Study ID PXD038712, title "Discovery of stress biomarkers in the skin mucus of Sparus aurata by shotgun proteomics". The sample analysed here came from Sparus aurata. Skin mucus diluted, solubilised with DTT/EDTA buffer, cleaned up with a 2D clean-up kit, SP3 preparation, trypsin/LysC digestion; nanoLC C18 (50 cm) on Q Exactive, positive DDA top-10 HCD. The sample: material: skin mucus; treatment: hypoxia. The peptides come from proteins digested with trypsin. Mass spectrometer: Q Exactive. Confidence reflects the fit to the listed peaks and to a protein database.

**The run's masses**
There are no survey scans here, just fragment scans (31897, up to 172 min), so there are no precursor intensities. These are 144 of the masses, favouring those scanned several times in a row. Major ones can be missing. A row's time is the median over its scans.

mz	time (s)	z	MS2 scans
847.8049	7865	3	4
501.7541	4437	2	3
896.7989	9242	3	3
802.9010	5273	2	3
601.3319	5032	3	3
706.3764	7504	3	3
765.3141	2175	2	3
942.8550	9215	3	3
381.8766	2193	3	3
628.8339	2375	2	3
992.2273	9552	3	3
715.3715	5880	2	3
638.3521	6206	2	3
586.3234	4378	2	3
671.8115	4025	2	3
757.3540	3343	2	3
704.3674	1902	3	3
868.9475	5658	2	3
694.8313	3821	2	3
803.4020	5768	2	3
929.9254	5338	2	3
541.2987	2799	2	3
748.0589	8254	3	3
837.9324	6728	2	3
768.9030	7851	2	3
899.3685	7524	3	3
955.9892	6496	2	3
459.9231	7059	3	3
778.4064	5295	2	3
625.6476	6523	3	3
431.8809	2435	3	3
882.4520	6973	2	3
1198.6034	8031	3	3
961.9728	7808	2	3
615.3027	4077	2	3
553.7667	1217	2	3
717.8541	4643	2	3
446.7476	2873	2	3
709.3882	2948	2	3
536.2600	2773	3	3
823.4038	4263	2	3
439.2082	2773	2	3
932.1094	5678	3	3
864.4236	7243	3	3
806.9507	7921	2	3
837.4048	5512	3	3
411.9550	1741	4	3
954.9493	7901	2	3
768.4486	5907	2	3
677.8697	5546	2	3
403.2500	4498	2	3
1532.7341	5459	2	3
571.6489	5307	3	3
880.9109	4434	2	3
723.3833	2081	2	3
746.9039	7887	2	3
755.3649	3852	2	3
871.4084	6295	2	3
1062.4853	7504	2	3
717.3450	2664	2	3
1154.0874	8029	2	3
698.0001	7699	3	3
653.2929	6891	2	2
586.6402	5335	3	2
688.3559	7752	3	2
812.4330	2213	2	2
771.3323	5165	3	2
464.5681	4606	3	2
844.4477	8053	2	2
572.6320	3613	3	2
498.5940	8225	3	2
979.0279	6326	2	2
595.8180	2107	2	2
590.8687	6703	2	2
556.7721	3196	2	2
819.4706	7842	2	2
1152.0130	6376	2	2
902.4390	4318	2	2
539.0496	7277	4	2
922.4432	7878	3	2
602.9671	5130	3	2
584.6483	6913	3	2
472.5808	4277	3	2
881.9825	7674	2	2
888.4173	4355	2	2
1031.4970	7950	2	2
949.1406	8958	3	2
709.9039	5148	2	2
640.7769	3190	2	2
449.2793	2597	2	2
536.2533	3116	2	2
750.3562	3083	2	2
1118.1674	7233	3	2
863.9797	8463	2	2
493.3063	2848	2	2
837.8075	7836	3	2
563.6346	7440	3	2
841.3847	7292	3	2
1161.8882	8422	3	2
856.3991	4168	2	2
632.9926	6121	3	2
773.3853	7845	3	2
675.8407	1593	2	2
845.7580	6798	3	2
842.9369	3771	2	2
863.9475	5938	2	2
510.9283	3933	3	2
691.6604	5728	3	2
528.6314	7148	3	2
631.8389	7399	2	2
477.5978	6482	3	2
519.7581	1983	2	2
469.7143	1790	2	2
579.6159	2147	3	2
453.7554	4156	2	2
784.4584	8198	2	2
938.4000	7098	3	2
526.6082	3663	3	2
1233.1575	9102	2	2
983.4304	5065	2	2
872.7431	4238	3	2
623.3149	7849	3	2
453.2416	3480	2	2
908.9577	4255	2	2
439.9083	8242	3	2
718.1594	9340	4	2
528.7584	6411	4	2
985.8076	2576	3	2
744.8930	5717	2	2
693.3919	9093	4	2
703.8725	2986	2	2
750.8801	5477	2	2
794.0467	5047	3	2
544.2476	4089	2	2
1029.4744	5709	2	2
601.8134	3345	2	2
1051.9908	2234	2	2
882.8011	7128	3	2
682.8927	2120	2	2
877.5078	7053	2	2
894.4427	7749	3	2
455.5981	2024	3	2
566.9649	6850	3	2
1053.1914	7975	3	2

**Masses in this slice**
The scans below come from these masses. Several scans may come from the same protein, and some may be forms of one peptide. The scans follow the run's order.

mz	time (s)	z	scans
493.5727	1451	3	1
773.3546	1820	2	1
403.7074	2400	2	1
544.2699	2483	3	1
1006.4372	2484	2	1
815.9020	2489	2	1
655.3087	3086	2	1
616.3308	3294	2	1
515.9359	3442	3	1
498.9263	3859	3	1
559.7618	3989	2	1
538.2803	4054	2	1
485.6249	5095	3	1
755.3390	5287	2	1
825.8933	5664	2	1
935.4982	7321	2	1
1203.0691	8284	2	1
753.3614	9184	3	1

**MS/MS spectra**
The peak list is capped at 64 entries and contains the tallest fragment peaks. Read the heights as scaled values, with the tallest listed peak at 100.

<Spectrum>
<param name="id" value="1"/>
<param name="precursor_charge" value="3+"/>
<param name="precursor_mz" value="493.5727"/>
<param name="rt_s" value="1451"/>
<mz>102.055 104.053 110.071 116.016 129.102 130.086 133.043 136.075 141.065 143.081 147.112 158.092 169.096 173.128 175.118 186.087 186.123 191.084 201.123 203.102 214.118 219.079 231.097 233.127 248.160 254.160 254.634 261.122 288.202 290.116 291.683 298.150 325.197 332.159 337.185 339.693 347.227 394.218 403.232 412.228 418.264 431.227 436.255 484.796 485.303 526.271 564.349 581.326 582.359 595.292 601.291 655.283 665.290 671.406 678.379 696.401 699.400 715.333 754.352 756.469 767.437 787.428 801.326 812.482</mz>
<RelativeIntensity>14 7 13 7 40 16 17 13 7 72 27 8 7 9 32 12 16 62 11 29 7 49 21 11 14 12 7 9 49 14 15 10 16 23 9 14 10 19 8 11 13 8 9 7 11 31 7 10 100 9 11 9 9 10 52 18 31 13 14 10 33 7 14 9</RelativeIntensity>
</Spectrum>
Proposed peptide: RPASNC[Carbamidomethyl]DPYAVTK
How sure: 0.99
Peak identities: y1-H2O = 129.102; y1-NH3 = 130.086; imm. C(cam) = 133.043; imm. Y = 136.075; y1 = 147.112; y4-NH3++ = 201.123; y2 = 248.160; b2 = 254.160; b5-H2O++ = 254.634; b3 = 325.197; internal PYA = 332.159; y6++ = 339.693; y3 = 347.227; b4-H2O = 394.218; b4 = 412.228; y4 = 418.264; internal PYAV = 431.227; b5 = 526.271; y5 = 581.326; y6 = 678.379; b7 = 801.326

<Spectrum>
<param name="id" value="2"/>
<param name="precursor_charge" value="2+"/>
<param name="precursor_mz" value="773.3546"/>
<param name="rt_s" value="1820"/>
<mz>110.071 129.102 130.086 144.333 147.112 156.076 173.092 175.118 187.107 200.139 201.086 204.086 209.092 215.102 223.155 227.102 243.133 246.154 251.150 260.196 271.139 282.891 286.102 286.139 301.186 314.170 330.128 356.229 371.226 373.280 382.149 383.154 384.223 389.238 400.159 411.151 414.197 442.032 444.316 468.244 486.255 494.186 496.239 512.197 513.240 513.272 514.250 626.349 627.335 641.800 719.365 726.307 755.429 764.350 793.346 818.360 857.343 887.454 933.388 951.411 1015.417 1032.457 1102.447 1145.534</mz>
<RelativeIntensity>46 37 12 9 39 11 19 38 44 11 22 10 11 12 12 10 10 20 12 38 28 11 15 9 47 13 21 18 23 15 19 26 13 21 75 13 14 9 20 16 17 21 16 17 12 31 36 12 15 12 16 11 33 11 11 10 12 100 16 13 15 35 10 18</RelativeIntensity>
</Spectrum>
Proposed peptide: EPSDTEPASAESVAR
How sure: 0.90
Peak identities: y1 = 175.118; b2-H2O = 209.092; b2 = 227.102; y2 = 246.154; a3 = 286.139; b4-H2O = 411.151; b5-H2O = 512.197; y7 = 719.365; prec-H2O++ = 764.350; y9 = 887.454
Likely co-fragmented peptide: FDHIVDDSSNNPGK [z=2] - y1 = 147.112; y3 = 301.186; b3 = 400.159; b4 = 513.240; y8 = 818.360; y9 = 933.388; y10 = 1032.457; y11 = 1145.534

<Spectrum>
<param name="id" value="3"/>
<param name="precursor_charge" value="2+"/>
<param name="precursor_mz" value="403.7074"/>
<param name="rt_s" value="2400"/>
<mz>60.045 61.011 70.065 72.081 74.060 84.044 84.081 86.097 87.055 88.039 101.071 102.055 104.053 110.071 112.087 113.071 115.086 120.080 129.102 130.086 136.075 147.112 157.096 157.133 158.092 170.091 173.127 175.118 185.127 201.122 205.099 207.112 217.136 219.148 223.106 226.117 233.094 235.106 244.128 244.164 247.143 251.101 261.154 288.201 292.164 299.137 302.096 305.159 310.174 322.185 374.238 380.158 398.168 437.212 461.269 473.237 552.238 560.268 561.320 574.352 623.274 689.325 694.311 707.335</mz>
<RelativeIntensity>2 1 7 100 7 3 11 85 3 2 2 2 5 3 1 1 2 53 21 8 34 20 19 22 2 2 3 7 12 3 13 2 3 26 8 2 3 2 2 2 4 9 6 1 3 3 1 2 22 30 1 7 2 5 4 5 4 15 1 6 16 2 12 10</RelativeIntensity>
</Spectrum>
Proposed peptide: NMLDSVK
How sure: 0.35
Lower-ranked matches: something else (0.65)
Peak identities: imm. S = 60.045; imm. V = 72.081; imm. K-NH3 = 84.081; imm. L/I = 86.097; a1 = 87.055; imm. D = 88.039; imm. M = 104.053; y1-H2O = 129.102; y1-NH3 = 130.086; y1 = 147.112; y5 = 561.320
Likely co-fragmented peptide: LAADDFR [z=2] - y1 = 175.118; b2 = 185.127; y2 = 322.185; y3 = 437.212; y4 = 552.238; y5 = 623.274; y6 = 694.311

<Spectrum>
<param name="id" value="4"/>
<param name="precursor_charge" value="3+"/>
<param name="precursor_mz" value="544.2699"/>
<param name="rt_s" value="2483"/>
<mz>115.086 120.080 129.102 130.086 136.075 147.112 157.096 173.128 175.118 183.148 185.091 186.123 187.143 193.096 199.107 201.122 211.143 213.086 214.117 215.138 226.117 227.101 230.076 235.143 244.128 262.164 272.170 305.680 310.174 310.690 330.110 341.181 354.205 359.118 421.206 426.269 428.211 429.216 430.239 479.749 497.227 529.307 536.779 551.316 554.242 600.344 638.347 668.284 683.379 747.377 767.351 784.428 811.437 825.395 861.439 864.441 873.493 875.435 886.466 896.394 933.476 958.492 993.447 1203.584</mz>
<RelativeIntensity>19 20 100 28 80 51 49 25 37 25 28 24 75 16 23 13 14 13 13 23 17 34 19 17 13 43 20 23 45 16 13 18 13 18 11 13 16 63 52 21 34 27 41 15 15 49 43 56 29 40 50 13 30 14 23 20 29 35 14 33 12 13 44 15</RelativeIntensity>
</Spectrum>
Proposed peptide: SPDKPLPEVNDEYK
How sure: 0.99
Peak identities: y1-H2O = 129.102; y1-NH3 = 130.086; imm. Y = 136.075; y1 = 147.112; a2 = 157.096; b2 = 185.091; y2 = 310.174; internal PDK = 341.181; internal NDE = 359.118; y3-H2O = 421.206; b4 = 428.211; y8++ = 497.227; internal PDKPL = 551.316; y4 = 554.242; b6 = 638.347; y5 = 668.284; y6 = 767.351; b8 = 864.441; y7 = 896.394; y8 = 993.447; y10 = 1203.584

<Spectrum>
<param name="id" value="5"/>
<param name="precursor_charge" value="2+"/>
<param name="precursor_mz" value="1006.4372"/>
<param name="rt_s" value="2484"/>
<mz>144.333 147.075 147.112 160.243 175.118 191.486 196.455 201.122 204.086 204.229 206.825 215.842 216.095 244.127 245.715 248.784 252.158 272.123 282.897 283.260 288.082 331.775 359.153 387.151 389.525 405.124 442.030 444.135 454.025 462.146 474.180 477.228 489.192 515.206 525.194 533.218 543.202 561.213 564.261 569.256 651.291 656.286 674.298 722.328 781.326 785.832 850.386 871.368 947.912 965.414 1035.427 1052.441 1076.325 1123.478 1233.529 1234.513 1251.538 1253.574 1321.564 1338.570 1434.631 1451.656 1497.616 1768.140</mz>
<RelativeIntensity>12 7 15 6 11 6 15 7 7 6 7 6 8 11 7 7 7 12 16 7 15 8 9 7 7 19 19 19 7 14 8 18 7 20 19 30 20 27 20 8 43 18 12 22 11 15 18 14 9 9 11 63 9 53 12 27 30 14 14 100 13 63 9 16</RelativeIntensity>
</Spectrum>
Proposed peptide: SSDDGVLSQASDQASSSNEK
How sure: 0.99
Peak identities: a2 = 147.075; y1 = 147.112; internal LS = 201.122; internal SQ = 216.095; internal DGV = 272.123; internal DDG = 288.082; internal DDGV = 387.151; b4 = 405.124; b5-H2O = 444.135; b5 = 462.146; y4 = 477.228; a6 = 533.218; b6-H2O = 543.202; b6 = 561.213; y5 = 564.261; y6 = 651.291; b7-H2O = 656.286; b7 = 674.298; y7 = 722.328; y8 = 850.386; b9-H2O = 871.368; y9 = 965.414; y10-NH3 = 1035.427; y10 = 1052.441; y11 = 1123.478; y12-H2O = 1233.529; y12-NH3 = 1234.513; y12 = 1251.538; y13 = 1338.570; y14-NH3 = 1434.631; y14 = 1451.656

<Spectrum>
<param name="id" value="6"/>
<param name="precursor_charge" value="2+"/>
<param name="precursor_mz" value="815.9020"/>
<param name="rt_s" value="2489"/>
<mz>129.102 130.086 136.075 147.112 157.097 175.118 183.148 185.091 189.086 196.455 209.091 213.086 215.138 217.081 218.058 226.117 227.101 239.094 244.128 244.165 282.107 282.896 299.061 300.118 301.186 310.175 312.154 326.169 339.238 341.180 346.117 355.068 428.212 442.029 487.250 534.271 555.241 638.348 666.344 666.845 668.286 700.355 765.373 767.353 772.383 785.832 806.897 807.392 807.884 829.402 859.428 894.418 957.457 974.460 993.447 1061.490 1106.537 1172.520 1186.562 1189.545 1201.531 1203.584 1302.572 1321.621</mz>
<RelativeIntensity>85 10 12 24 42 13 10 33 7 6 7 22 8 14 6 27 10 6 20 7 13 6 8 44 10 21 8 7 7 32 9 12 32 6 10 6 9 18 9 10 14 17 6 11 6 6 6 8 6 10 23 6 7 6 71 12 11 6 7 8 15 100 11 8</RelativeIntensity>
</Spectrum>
Same neutral mass as scan 4, at another charge and at about the same time. Recurring here: scan 4's b4, b6, y1, y2, y5, y6, y8 and y10.
Proposed peptide: SPDKPLPEVNDEYK
How sure: 0.99
Peak identities: y1-H2O = 129.102; y1-NH3 = 130.086; imm. Y = 136.075; y1 = 147.112; a2 = 157.097; b2 = 185.091; internal PE-H2O = 209.091; internal PD = 213.086; internal PE = 227.101; internal DK = 244.128; b3-H2O = 282.107; b3 = 300.118; y2 = 310.175; internal PEV = 326.169; internal KPL = 339.238; internal PDK = 341.180; b4 = 428.212; internal PEVND = 555.241; b6 = 638.348; y11++ = 666.344; y11++ M+1 = 666.845; y5 = 668.286; y6 = 767.353; y13++ = 772.383; prec-H2O++ = 806.897; prec-NH3++ = 807.392; y8 = 993.447; y9 = 1106.537; y10-NH3 = 1186.562; y10 = 1203.584; b12 = 1321.621
Likely co-fragmented peptide: DTLTDEQEGGVGEGPK [z=2] - b2 = 217.081; y2 = 244.165; y3 = 301.186; y5 = 487.250; y8 = 700.355; y9 = 829.402; y10 = 957.457; y12 = 1201.531; y13 = 1302.572

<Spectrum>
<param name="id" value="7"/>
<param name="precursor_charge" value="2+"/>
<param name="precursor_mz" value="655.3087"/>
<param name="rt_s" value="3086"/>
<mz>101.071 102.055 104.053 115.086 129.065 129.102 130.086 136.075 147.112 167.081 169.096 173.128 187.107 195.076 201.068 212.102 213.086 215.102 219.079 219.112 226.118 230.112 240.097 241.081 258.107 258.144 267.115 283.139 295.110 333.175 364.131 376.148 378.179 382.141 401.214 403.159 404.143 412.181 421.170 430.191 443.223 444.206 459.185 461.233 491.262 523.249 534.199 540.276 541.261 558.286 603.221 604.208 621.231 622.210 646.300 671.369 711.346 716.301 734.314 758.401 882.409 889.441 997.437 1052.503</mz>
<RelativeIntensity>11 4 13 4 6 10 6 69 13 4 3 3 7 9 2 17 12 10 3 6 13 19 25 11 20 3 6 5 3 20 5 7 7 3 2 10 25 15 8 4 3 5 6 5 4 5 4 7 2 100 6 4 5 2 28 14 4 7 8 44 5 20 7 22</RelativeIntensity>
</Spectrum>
Proposed peptide: QEYMSLPQGEK
How sure: 0.99
Peak identities: a1 = 101.071; imm. E = 102.055; imm. M = 104.053; y1-H2O = 129.102; y1-NH3 = 130.086; imm. Y = 136.075; y1 = 147.112; internal MS-H2O = 201.068; internal MS = 219.079; internal PQ = 226.118; a2 = 230.112; b2-H2O = 240.097; b2-NH3 = 241.081; b2 = 258.107; y2-H2O = 258.144; internal YM-CO = 267.115; internal PQG = 283.139; internal YM = 295.110; y3 = 333.175; internal YMS-H2O = 364.131; internal YMS = 382.141; b3-H2O = 403.159; b3-NH3 = 404.143; internal PQGE = 412.181; b3 = 421.170; y4-H2O = 443.223; y4-NH3 = 444.206; y4 = 461.233; b4-H2O = 534.199; y5-H2O = 540.276; y5-NH3 = 541.261; y5 = 558.286; b5-H2O = 621.231; b5-NH3 = 622.210; prec-H2O++ = 646.300; y6 = 671.369; b6-H2O = 734.314; y7 = 758.401; y8 = 889.441; y9 = 1052.503

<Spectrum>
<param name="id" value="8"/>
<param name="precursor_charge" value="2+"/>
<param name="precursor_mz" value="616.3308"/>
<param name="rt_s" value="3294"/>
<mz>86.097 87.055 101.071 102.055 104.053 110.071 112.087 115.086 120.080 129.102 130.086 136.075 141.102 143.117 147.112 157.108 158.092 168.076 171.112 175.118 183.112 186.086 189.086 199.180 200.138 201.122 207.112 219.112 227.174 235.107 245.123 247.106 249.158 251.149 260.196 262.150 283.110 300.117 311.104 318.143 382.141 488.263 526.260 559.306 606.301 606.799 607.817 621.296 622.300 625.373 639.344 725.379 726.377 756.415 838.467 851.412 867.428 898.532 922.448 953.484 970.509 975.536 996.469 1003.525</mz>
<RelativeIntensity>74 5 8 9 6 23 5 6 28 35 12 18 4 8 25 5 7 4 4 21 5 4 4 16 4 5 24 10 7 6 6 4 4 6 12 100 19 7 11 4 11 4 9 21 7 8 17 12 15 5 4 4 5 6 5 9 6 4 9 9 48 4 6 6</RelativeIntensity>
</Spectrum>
Proposed peptide: RGLAINMVDSR
How sure: 0.90
Peak identities: imm. L/I = 86.097; imm. N = 87.055; imm. M = 104.053; imm. R-NH3 = 112.087; y1-H2O = 157.108; y1-NH3 = 158.092; y1 = 175.118; y2-NH3 = 245.123; y2 = 262.150; prec-NH3++ = 607.817; b6 = 625.373; b7 = 756.415; b9-NH3 = 953.484; b9 = 970.509
Likely co-fragmented peptide: M[Oxidation]YAYEPSDIK [z=2] - y1 = 147.112; y2 = 260.196; b2 = 311.104; b3 = 382.141; y5 = 559.306; y7 = 851.412; y8 = 922.448

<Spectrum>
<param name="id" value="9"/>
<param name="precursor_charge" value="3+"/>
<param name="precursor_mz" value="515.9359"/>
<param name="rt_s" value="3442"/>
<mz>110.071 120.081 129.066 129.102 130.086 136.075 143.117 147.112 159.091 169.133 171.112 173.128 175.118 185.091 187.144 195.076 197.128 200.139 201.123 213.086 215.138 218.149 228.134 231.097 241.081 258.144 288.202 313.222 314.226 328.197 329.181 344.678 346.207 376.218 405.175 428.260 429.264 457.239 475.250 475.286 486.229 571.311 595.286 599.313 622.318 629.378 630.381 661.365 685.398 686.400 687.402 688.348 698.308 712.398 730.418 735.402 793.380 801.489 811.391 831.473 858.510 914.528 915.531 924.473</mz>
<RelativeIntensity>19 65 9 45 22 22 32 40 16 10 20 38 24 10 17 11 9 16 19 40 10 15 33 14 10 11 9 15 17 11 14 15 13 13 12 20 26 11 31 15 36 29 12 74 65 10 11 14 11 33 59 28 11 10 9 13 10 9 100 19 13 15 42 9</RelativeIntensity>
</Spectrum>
Proposed peptide: LAREEPDIFEQAK
How sure: 0.99
Peak identities: imm. F = 120.081; y1-H2O = 129.102; y1-NH3 = 130.086; y1 = 147.112; y2-H2O = 200.139; y2-NH3 = 201.123; y2 = 218.149; y3-H2O = 328.197; y3-NH3 = 329.181; y3 = 346.207; internal FEQ = 405.175; y4-H2O = 457.239; y4 = 475.250; internal AREE = 486.229; b5 = 599.313; y5 = 622.318; y6 = 735.402; b7-H2O = 793.380; b7 = 811.391; b8 = 924.473

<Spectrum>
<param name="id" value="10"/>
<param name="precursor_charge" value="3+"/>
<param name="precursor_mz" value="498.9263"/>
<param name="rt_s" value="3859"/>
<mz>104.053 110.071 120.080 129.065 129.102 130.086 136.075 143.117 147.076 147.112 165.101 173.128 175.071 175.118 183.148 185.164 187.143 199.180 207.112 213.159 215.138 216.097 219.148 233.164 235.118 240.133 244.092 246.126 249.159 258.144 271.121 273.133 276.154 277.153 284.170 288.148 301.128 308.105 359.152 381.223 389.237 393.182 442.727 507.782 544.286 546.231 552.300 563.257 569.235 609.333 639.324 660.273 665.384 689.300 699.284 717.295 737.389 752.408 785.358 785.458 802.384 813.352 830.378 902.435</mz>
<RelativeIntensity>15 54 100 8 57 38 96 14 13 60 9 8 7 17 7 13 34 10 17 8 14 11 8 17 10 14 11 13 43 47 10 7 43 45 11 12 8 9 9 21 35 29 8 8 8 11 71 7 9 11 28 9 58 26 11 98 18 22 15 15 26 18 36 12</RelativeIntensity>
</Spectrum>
Proposed peptide: MREENGLIYIEK
How sure: 0.99
Peak identities: imm. M = 104.053; y1-H2O = 129.102; y1-NH3 = 130.086; imm. Y = 136.075; y1 = 147.112; internal EN-CO = 216.097; internal EN = 244.092; internal IY-CO = 249.159; y2-H2O = 258.144; b2-NH3 = 271.121; y2 = 276.154; internal IY = 277.153; b2 = 288.148; b6++ = 359.152; y6-NH3++ = 381.223; y3 = 389.237; b4 = 546.231; y4 = 552.300; b5 = 660.273; y5 = 665.384; a6 = 689.300; b6-H2O = 699.284; b6 = 717.295; a7 = 802.384; b7-NH3 = 813.352; b7 = 830.378

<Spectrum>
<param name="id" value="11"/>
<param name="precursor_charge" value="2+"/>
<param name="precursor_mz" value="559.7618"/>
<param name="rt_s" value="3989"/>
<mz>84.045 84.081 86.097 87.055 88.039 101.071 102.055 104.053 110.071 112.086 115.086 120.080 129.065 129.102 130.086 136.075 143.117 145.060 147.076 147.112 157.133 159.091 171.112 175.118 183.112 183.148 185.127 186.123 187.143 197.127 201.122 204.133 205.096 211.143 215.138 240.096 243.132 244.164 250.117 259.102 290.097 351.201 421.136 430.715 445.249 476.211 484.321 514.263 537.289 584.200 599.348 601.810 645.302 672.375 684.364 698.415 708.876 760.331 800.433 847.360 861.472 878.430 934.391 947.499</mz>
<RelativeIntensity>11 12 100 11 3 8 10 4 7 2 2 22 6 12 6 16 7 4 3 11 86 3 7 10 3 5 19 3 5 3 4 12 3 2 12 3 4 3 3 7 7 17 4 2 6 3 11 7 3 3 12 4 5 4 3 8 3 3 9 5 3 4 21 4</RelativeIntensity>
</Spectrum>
Proposed peptide: AISSDMYFGK
How sure: 0.99
Peak identities: imm. K-NH3 = 84.081; imm. L/I = 86.097; imm. D = 88.039; imm. M = 104.053; imm. F = 120.080; y1-H2O = 129.102; y1-NH3 = 130.086; imm. Y = 136.075; y1 = 147.112; a2 = 157.133; internal IS-H2O = 183.112; b2 = 185.127; y2-H2O = 186.123; internal IS = 201.122; y2 = 204.133; internal FG = 205.096; a3 = 244.164; internal SSD = 290.097; y3 = 351.201; internal SSDM = 421.136; y4 = 514.263; y5 = 645.302; y6 = 760.331; y7 = 847.360; y8 = 934.391

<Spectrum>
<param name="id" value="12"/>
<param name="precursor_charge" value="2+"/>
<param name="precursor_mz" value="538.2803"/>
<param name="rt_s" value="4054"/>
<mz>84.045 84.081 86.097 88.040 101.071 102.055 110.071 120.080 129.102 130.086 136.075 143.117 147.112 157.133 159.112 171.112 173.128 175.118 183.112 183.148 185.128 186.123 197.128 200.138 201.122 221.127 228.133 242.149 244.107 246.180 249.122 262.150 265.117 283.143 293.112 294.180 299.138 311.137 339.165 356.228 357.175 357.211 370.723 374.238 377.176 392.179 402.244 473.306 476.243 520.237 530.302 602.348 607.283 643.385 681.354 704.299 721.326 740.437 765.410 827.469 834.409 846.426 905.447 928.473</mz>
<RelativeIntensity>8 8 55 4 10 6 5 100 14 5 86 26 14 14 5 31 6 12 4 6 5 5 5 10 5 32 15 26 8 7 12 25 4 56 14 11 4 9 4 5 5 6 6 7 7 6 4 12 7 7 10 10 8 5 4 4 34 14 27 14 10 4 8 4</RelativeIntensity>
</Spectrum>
Proposed peptide: GLAINMVDSR
How sure: 0.99
Peak identities: imm. L/I = 86.097; imm. D = 88.040; a2 = 143.117; b2 = 171.112; y1 = 175.118; b3 = 242.149; y2 = 262.150; y3 = 377.176; y4 = 476.243; y5 = 607.283; y6-NH3 = 704.299; y6 = 721.326; y7 = 834.409; y8 = 905.447

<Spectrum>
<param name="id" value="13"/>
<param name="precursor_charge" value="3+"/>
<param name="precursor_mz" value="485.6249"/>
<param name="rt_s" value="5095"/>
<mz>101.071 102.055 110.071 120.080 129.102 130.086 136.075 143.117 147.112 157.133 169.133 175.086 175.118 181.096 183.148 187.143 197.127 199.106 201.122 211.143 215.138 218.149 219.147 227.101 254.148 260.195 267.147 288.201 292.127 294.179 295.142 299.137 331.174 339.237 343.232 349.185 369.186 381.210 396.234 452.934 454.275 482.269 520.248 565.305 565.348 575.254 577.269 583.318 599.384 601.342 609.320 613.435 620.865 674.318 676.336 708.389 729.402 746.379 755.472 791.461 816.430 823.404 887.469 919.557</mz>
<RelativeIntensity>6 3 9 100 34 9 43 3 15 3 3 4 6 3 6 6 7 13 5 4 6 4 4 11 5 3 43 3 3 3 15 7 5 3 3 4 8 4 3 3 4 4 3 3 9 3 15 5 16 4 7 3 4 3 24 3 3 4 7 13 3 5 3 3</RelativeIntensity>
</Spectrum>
Proposed peptide: VPEPLKPTVISFK
How sure: 0.99
Peak identities: imm. E = 102.055; imm. F = 120.080; y1-H2O = 129.102; y1-NH3 = 130.086; y1 = 147.112; a2 = 169.133; b2 = 197.127; y2 = 294.179; internal PLK = 339.237; y3 = 381.210; y7++ = 396.234; y10++ = 565.348; y11-H2O++ = 620.865; y7 = 791.461; y8 = 919.557

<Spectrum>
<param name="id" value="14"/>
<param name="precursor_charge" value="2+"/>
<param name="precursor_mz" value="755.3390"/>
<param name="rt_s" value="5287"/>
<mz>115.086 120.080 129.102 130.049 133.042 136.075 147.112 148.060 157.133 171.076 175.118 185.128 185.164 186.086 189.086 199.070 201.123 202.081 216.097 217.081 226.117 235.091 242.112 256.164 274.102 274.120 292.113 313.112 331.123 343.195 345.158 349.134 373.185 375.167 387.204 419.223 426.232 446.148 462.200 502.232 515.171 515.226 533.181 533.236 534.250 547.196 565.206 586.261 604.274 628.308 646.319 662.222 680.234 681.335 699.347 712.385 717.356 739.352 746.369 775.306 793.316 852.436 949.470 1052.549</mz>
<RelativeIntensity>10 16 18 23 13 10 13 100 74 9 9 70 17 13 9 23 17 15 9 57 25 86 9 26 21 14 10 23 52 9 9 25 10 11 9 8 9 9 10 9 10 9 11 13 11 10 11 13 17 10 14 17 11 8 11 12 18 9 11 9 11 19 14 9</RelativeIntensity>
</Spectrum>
Proposed peptide: AIASTC[Carbamidomethyl]LLDSEGGSE
How sure: 0.99
Peak identities: y1-H2O = 130.049; imm. C(cam) = 133.042; y1 = 148.060; a2 = 157.133; internal ST-H2O = 171.076; b2 = 185.128; internal ST = 189.086; internal GGS = 202.081; y2-H2O = 217.081; y2 = 235.091; b3 = 256.164; y3-H2O = 274.102; internal C[Carbamidomethyl]L = 274.120; y3 = 292.113; y4-H2O = 331.123; b4 = 343.195; y4 = 349.134; internal TC[Carbamidomethyl]L = 375.167; internal C[Carbamidomethyl]LL = 387.204; b5-H2O = 426.232; internal STC[Carbamidomethyl]L = 462.200; internal C[Carbamidomethyl]LLD = 502.232; y6-H2O = 547.196; y6 = 565.206; b6-H2O = 586.261; b6 = 604.274; y7-H2O = 662.222; y7 = 680.234; b7-H2O = 699.347; b7 = 717.356; y8-H2O = 775.306; y8 = 793.316

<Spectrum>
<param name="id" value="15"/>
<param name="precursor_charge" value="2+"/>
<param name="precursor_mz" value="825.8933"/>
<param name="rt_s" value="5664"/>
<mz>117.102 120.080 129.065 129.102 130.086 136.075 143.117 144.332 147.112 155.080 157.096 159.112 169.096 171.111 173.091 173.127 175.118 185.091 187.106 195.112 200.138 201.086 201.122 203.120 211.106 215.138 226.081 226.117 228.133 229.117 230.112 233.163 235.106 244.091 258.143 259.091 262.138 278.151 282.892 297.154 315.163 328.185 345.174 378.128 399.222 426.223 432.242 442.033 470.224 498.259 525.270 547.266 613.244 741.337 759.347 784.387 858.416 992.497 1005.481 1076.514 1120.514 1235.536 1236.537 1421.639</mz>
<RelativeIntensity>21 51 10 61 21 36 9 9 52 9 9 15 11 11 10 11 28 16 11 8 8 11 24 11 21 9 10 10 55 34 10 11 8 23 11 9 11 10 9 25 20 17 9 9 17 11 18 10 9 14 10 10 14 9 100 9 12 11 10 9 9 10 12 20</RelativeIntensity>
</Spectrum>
Proposed peptide: VQSVDDFVPDDGLDK isolated at M+2
How sure: 0.99
Peak identities: imm. F = 120.080; y1-H2O = 129.102; y1-NH3 = 130.086; internal GL-CO = 143.117; y1 = 147.112; internal SV-CO = 159.112; internal SV-H2O = 169.096; internal GL = 171.111; internal SV = 187.106; a2 = 200.138; internal LD-CO = 201.122; b2-NH3 = 211.106; b2 = 228.133; internal LD = 229.117; y2 = 262.138; b3-H2O = 297.154; b3 = 315.163; internal DDF = 378.128; y4 = 432.242; y5 = 547.266; internal PDDGLD = 613.244; y7-H2O = 741.337; y7 = 759.347; y8 = 858.416; y9 = 1005.481; y10 = 1120.514; y11 = 1235.536; y11 M+1 = 1236.537; y13 = 1421.639

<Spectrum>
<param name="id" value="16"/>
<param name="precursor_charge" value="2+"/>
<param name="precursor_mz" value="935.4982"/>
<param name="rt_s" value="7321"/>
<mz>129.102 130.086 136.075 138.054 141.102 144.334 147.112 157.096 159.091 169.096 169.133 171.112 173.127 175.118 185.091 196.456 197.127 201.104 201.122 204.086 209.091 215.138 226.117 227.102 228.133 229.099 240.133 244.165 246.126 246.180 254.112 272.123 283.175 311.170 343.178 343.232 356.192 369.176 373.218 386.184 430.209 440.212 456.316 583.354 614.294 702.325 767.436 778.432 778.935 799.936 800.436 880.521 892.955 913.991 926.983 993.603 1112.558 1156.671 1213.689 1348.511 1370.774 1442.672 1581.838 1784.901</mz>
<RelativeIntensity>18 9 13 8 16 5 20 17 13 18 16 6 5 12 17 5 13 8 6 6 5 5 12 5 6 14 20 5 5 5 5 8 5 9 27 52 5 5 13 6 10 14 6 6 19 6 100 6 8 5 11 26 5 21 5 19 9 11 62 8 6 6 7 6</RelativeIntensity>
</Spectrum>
Proposed peptide: SPSPMRGYLIPSPLPTR isolated at M+1
How sure: 0.90
Peak identities: imm. Y = 136.075; a2 = 157.096; y1 = 175.118; b2 = 185.091; b3-H2O = 254.112; b3 = 272.123; y3-NH3 = 356.192; b4 = 369.176; y3 = 373.218; y5 = 583.354; y7 = 767.436; y8 = 880.521; y9 = 993.603; y10 = 1156.671; y11 = 1213.689

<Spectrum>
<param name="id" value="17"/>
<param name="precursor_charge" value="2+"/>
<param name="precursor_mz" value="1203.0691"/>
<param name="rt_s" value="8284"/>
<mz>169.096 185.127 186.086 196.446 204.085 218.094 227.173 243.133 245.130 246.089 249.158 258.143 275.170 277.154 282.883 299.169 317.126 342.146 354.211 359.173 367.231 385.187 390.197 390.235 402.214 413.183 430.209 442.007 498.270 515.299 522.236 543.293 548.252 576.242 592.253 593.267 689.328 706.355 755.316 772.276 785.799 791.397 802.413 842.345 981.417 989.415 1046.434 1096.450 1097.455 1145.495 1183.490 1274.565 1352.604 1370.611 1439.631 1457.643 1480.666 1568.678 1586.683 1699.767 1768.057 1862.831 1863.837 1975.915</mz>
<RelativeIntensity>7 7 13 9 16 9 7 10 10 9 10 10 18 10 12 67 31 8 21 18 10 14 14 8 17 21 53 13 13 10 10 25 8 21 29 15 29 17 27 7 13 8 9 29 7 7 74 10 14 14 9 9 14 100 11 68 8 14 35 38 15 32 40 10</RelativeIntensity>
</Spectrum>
Proposed peptide: IANMLYLESPAGVGFSYSDDQK
How sure: 0.99
Peak identities: internal PA = 169.096; b2 = 185.127; internal AN = 186.086; internal NM-CO = 218.094; internal LE = 243.133; internal ML = 245.130; internal NM = 246.089; internal LY-CO = 249.158; y2-NH3 = 258.143; y2 = 275.170; internal LY = 277.154; b3 = 299.169; internal ANM = 317.126; internal NML = 359.173; y3 = 390.197; internal LYL = 390.235; a4 = 402.214; b4-NH3 = 413.183; b4 = 430.209; a5 = 515.299; internal NMLY = 522.236; b5 = 543.293; y5 = 592.253; b6-NH3 = 689.328; b6 = 706.355; y6 = 755.316; b7-NH3 = 802.413; y7 = 842.345; y8 = 989.415; y9 = 1046.434; y10 = 1145.495; y13-H2O = 1352.604; y13 = 1370.611; y14-H2O = 1439.631; y14 = 1457.643; y15-H2O = 1568.678; y15 = 1586.683; y16 = 1699.767; y17 = 1862.831; y17 M+1 = 1863.837; y18 = 1975.915

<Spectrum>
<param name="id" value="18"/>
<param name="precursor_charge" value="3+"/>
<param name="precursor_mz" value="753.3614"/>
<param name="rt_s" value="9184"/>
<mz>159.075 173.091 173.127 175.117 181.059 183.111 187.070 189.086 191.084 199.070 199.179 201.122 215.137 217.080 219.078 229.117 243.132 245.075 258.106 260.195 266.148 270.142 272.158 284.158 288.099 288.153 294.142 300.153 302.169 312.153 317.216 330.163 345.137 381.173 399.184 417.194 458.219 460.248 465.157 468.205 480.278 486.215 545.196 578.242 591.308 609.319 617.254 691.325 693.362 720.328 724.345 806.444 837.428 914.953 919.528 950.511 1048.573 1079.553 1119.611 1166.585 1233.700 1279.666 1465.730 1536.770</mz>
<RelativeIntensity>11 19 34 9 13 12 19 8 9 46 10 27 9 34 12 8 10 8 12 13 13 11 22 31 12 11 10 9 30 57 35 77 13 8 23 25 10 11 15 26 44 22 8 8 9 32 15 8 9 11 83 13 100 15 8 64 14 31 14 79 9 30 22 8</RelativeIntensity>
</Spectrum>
Proposed peptide: [Acetyl]-SSLSSMSAGELSELLDEYGIK
How sure: 0.99
Peak identities: internal SA = 159.075; internal SL-CO = 173.127; internal SL-H2O = 183.111; internal GE = 187.070; a2 = 189.086; internal SM-CO = 191.084; b2-H2O = 199.070; internal SL = 201.122; internal EL-CO = 215.137; b2 = 217.080; internal SM = 219.078; internal LD = 229.117; internal EL = 243.132; internal DE = 245.075; internal AGE = 258.106; y2 = 260.195; internal SLS-H2O = 270.142; internal SLS = 288.153; internal GEL = 300.153; a3 = 302.169; b3-H2O = 312.153; y3 = 317.216; b3 = 330.163; internal SAGE = 345.137; b4-H2O = 399.184; b4 = 417.194; internal DEYG = 465.157; y4 = 480.278; b5-H2O = 486.215; y5-H2O = 591.308; y5 = 609.319; b6-H2O = 617.254; y6 = 724.345; y7 = 837.428; y8 = 950.511; y9 = 1079.553; y10 = 1166.585; y11 = 1279.666; y13 = 1465.730; y14 = 1536.770

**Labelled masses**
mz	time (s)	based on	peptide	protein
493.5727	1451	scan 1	RPASNC[Carbamidomethyl]DPYAVTK	Glutamine synthetase (A0A671YVC0)
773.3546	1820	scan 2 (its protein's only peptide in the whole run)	EPSDTEPASAESVAR	[histone H3]-trimethyl-L-lysine(27) demethylase (A0A671YVR3) (rests on one peptide)
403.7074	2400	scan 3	NMLDSVK (only a guess)	TBCA, if the peptide is right
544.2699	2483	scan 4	SPDKPLPEVNDEYK	SSB
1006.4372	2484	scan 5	SSDDGVLSQASDQASSSNEK	TJP1
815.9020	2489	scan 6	SPDKPLPEVNDEYK	SSB
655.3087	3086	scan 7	QEYMSLPQGEK	Glutamine synthetase (A0A671YVC0)
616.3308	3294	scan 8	RGLAINMVDSR	DDX19B
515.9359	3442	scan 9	LAREEPDIFEQAK	TJP1
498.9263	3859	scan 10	MREENGLIYIEK	Glutamine synthetase (A0A671YVC0)
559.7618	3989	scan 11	AISSDMYFGK	ARFGAP3
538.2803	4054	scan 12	GLAINMVDSR	DDX19B
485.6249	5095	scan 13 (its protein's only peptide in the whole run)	VPEPLKPTVISFK	RABL6 (rests on one peptide)
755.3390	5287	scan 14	AIASTC[Carbamidomethyl]LLDSEGGSE	Glutamine synthetase (A0A671YVC0)
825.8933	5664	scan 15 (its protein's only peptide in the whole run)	VQSVDDFVPDDGLDK isolated at M+2	RABL6 (rests on one peptide)
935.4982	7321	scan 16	SPSPMRGYLIPSPLPTR isolated at M+1	carhsp1
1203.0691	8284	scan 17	IANMLYLESPAGVGFSYSDDQK	ctsa
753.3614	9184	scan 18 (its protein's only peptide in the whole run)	[Acetyl]-SSLSSMSAGELSELLDEYGIK	Si:ch211-150o23.2 (A0A671TPA9) (rests on one peptide)

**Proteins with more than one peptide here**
- Scans 1, 7, 10 and 14: 4 peptides of Glutamine synthetase (LOC115592361, A0A671YVC0). These scans cover residues 16-26, 261-272 and 341-368 of its 368 residues.
- Scans 5 and 9: 2 peptides of Zona occludens protein 1 (TJP1, A0A671VA51). These scans cover residues 466-485 and 769-781 of its 1795 residues.
- Scans 8 and 12: 2 peptides of RNA helicase (DDX19B, A0A671WUJ4). These scans cover residues 447-457 of its 490 residues.
- Scans 13 and 15: 2 peptides of RAB, member RAS oncogene family like 6 (RABL6, A0A671V267). These scans cover residues 419-433 and 636-648 of its 756 residues.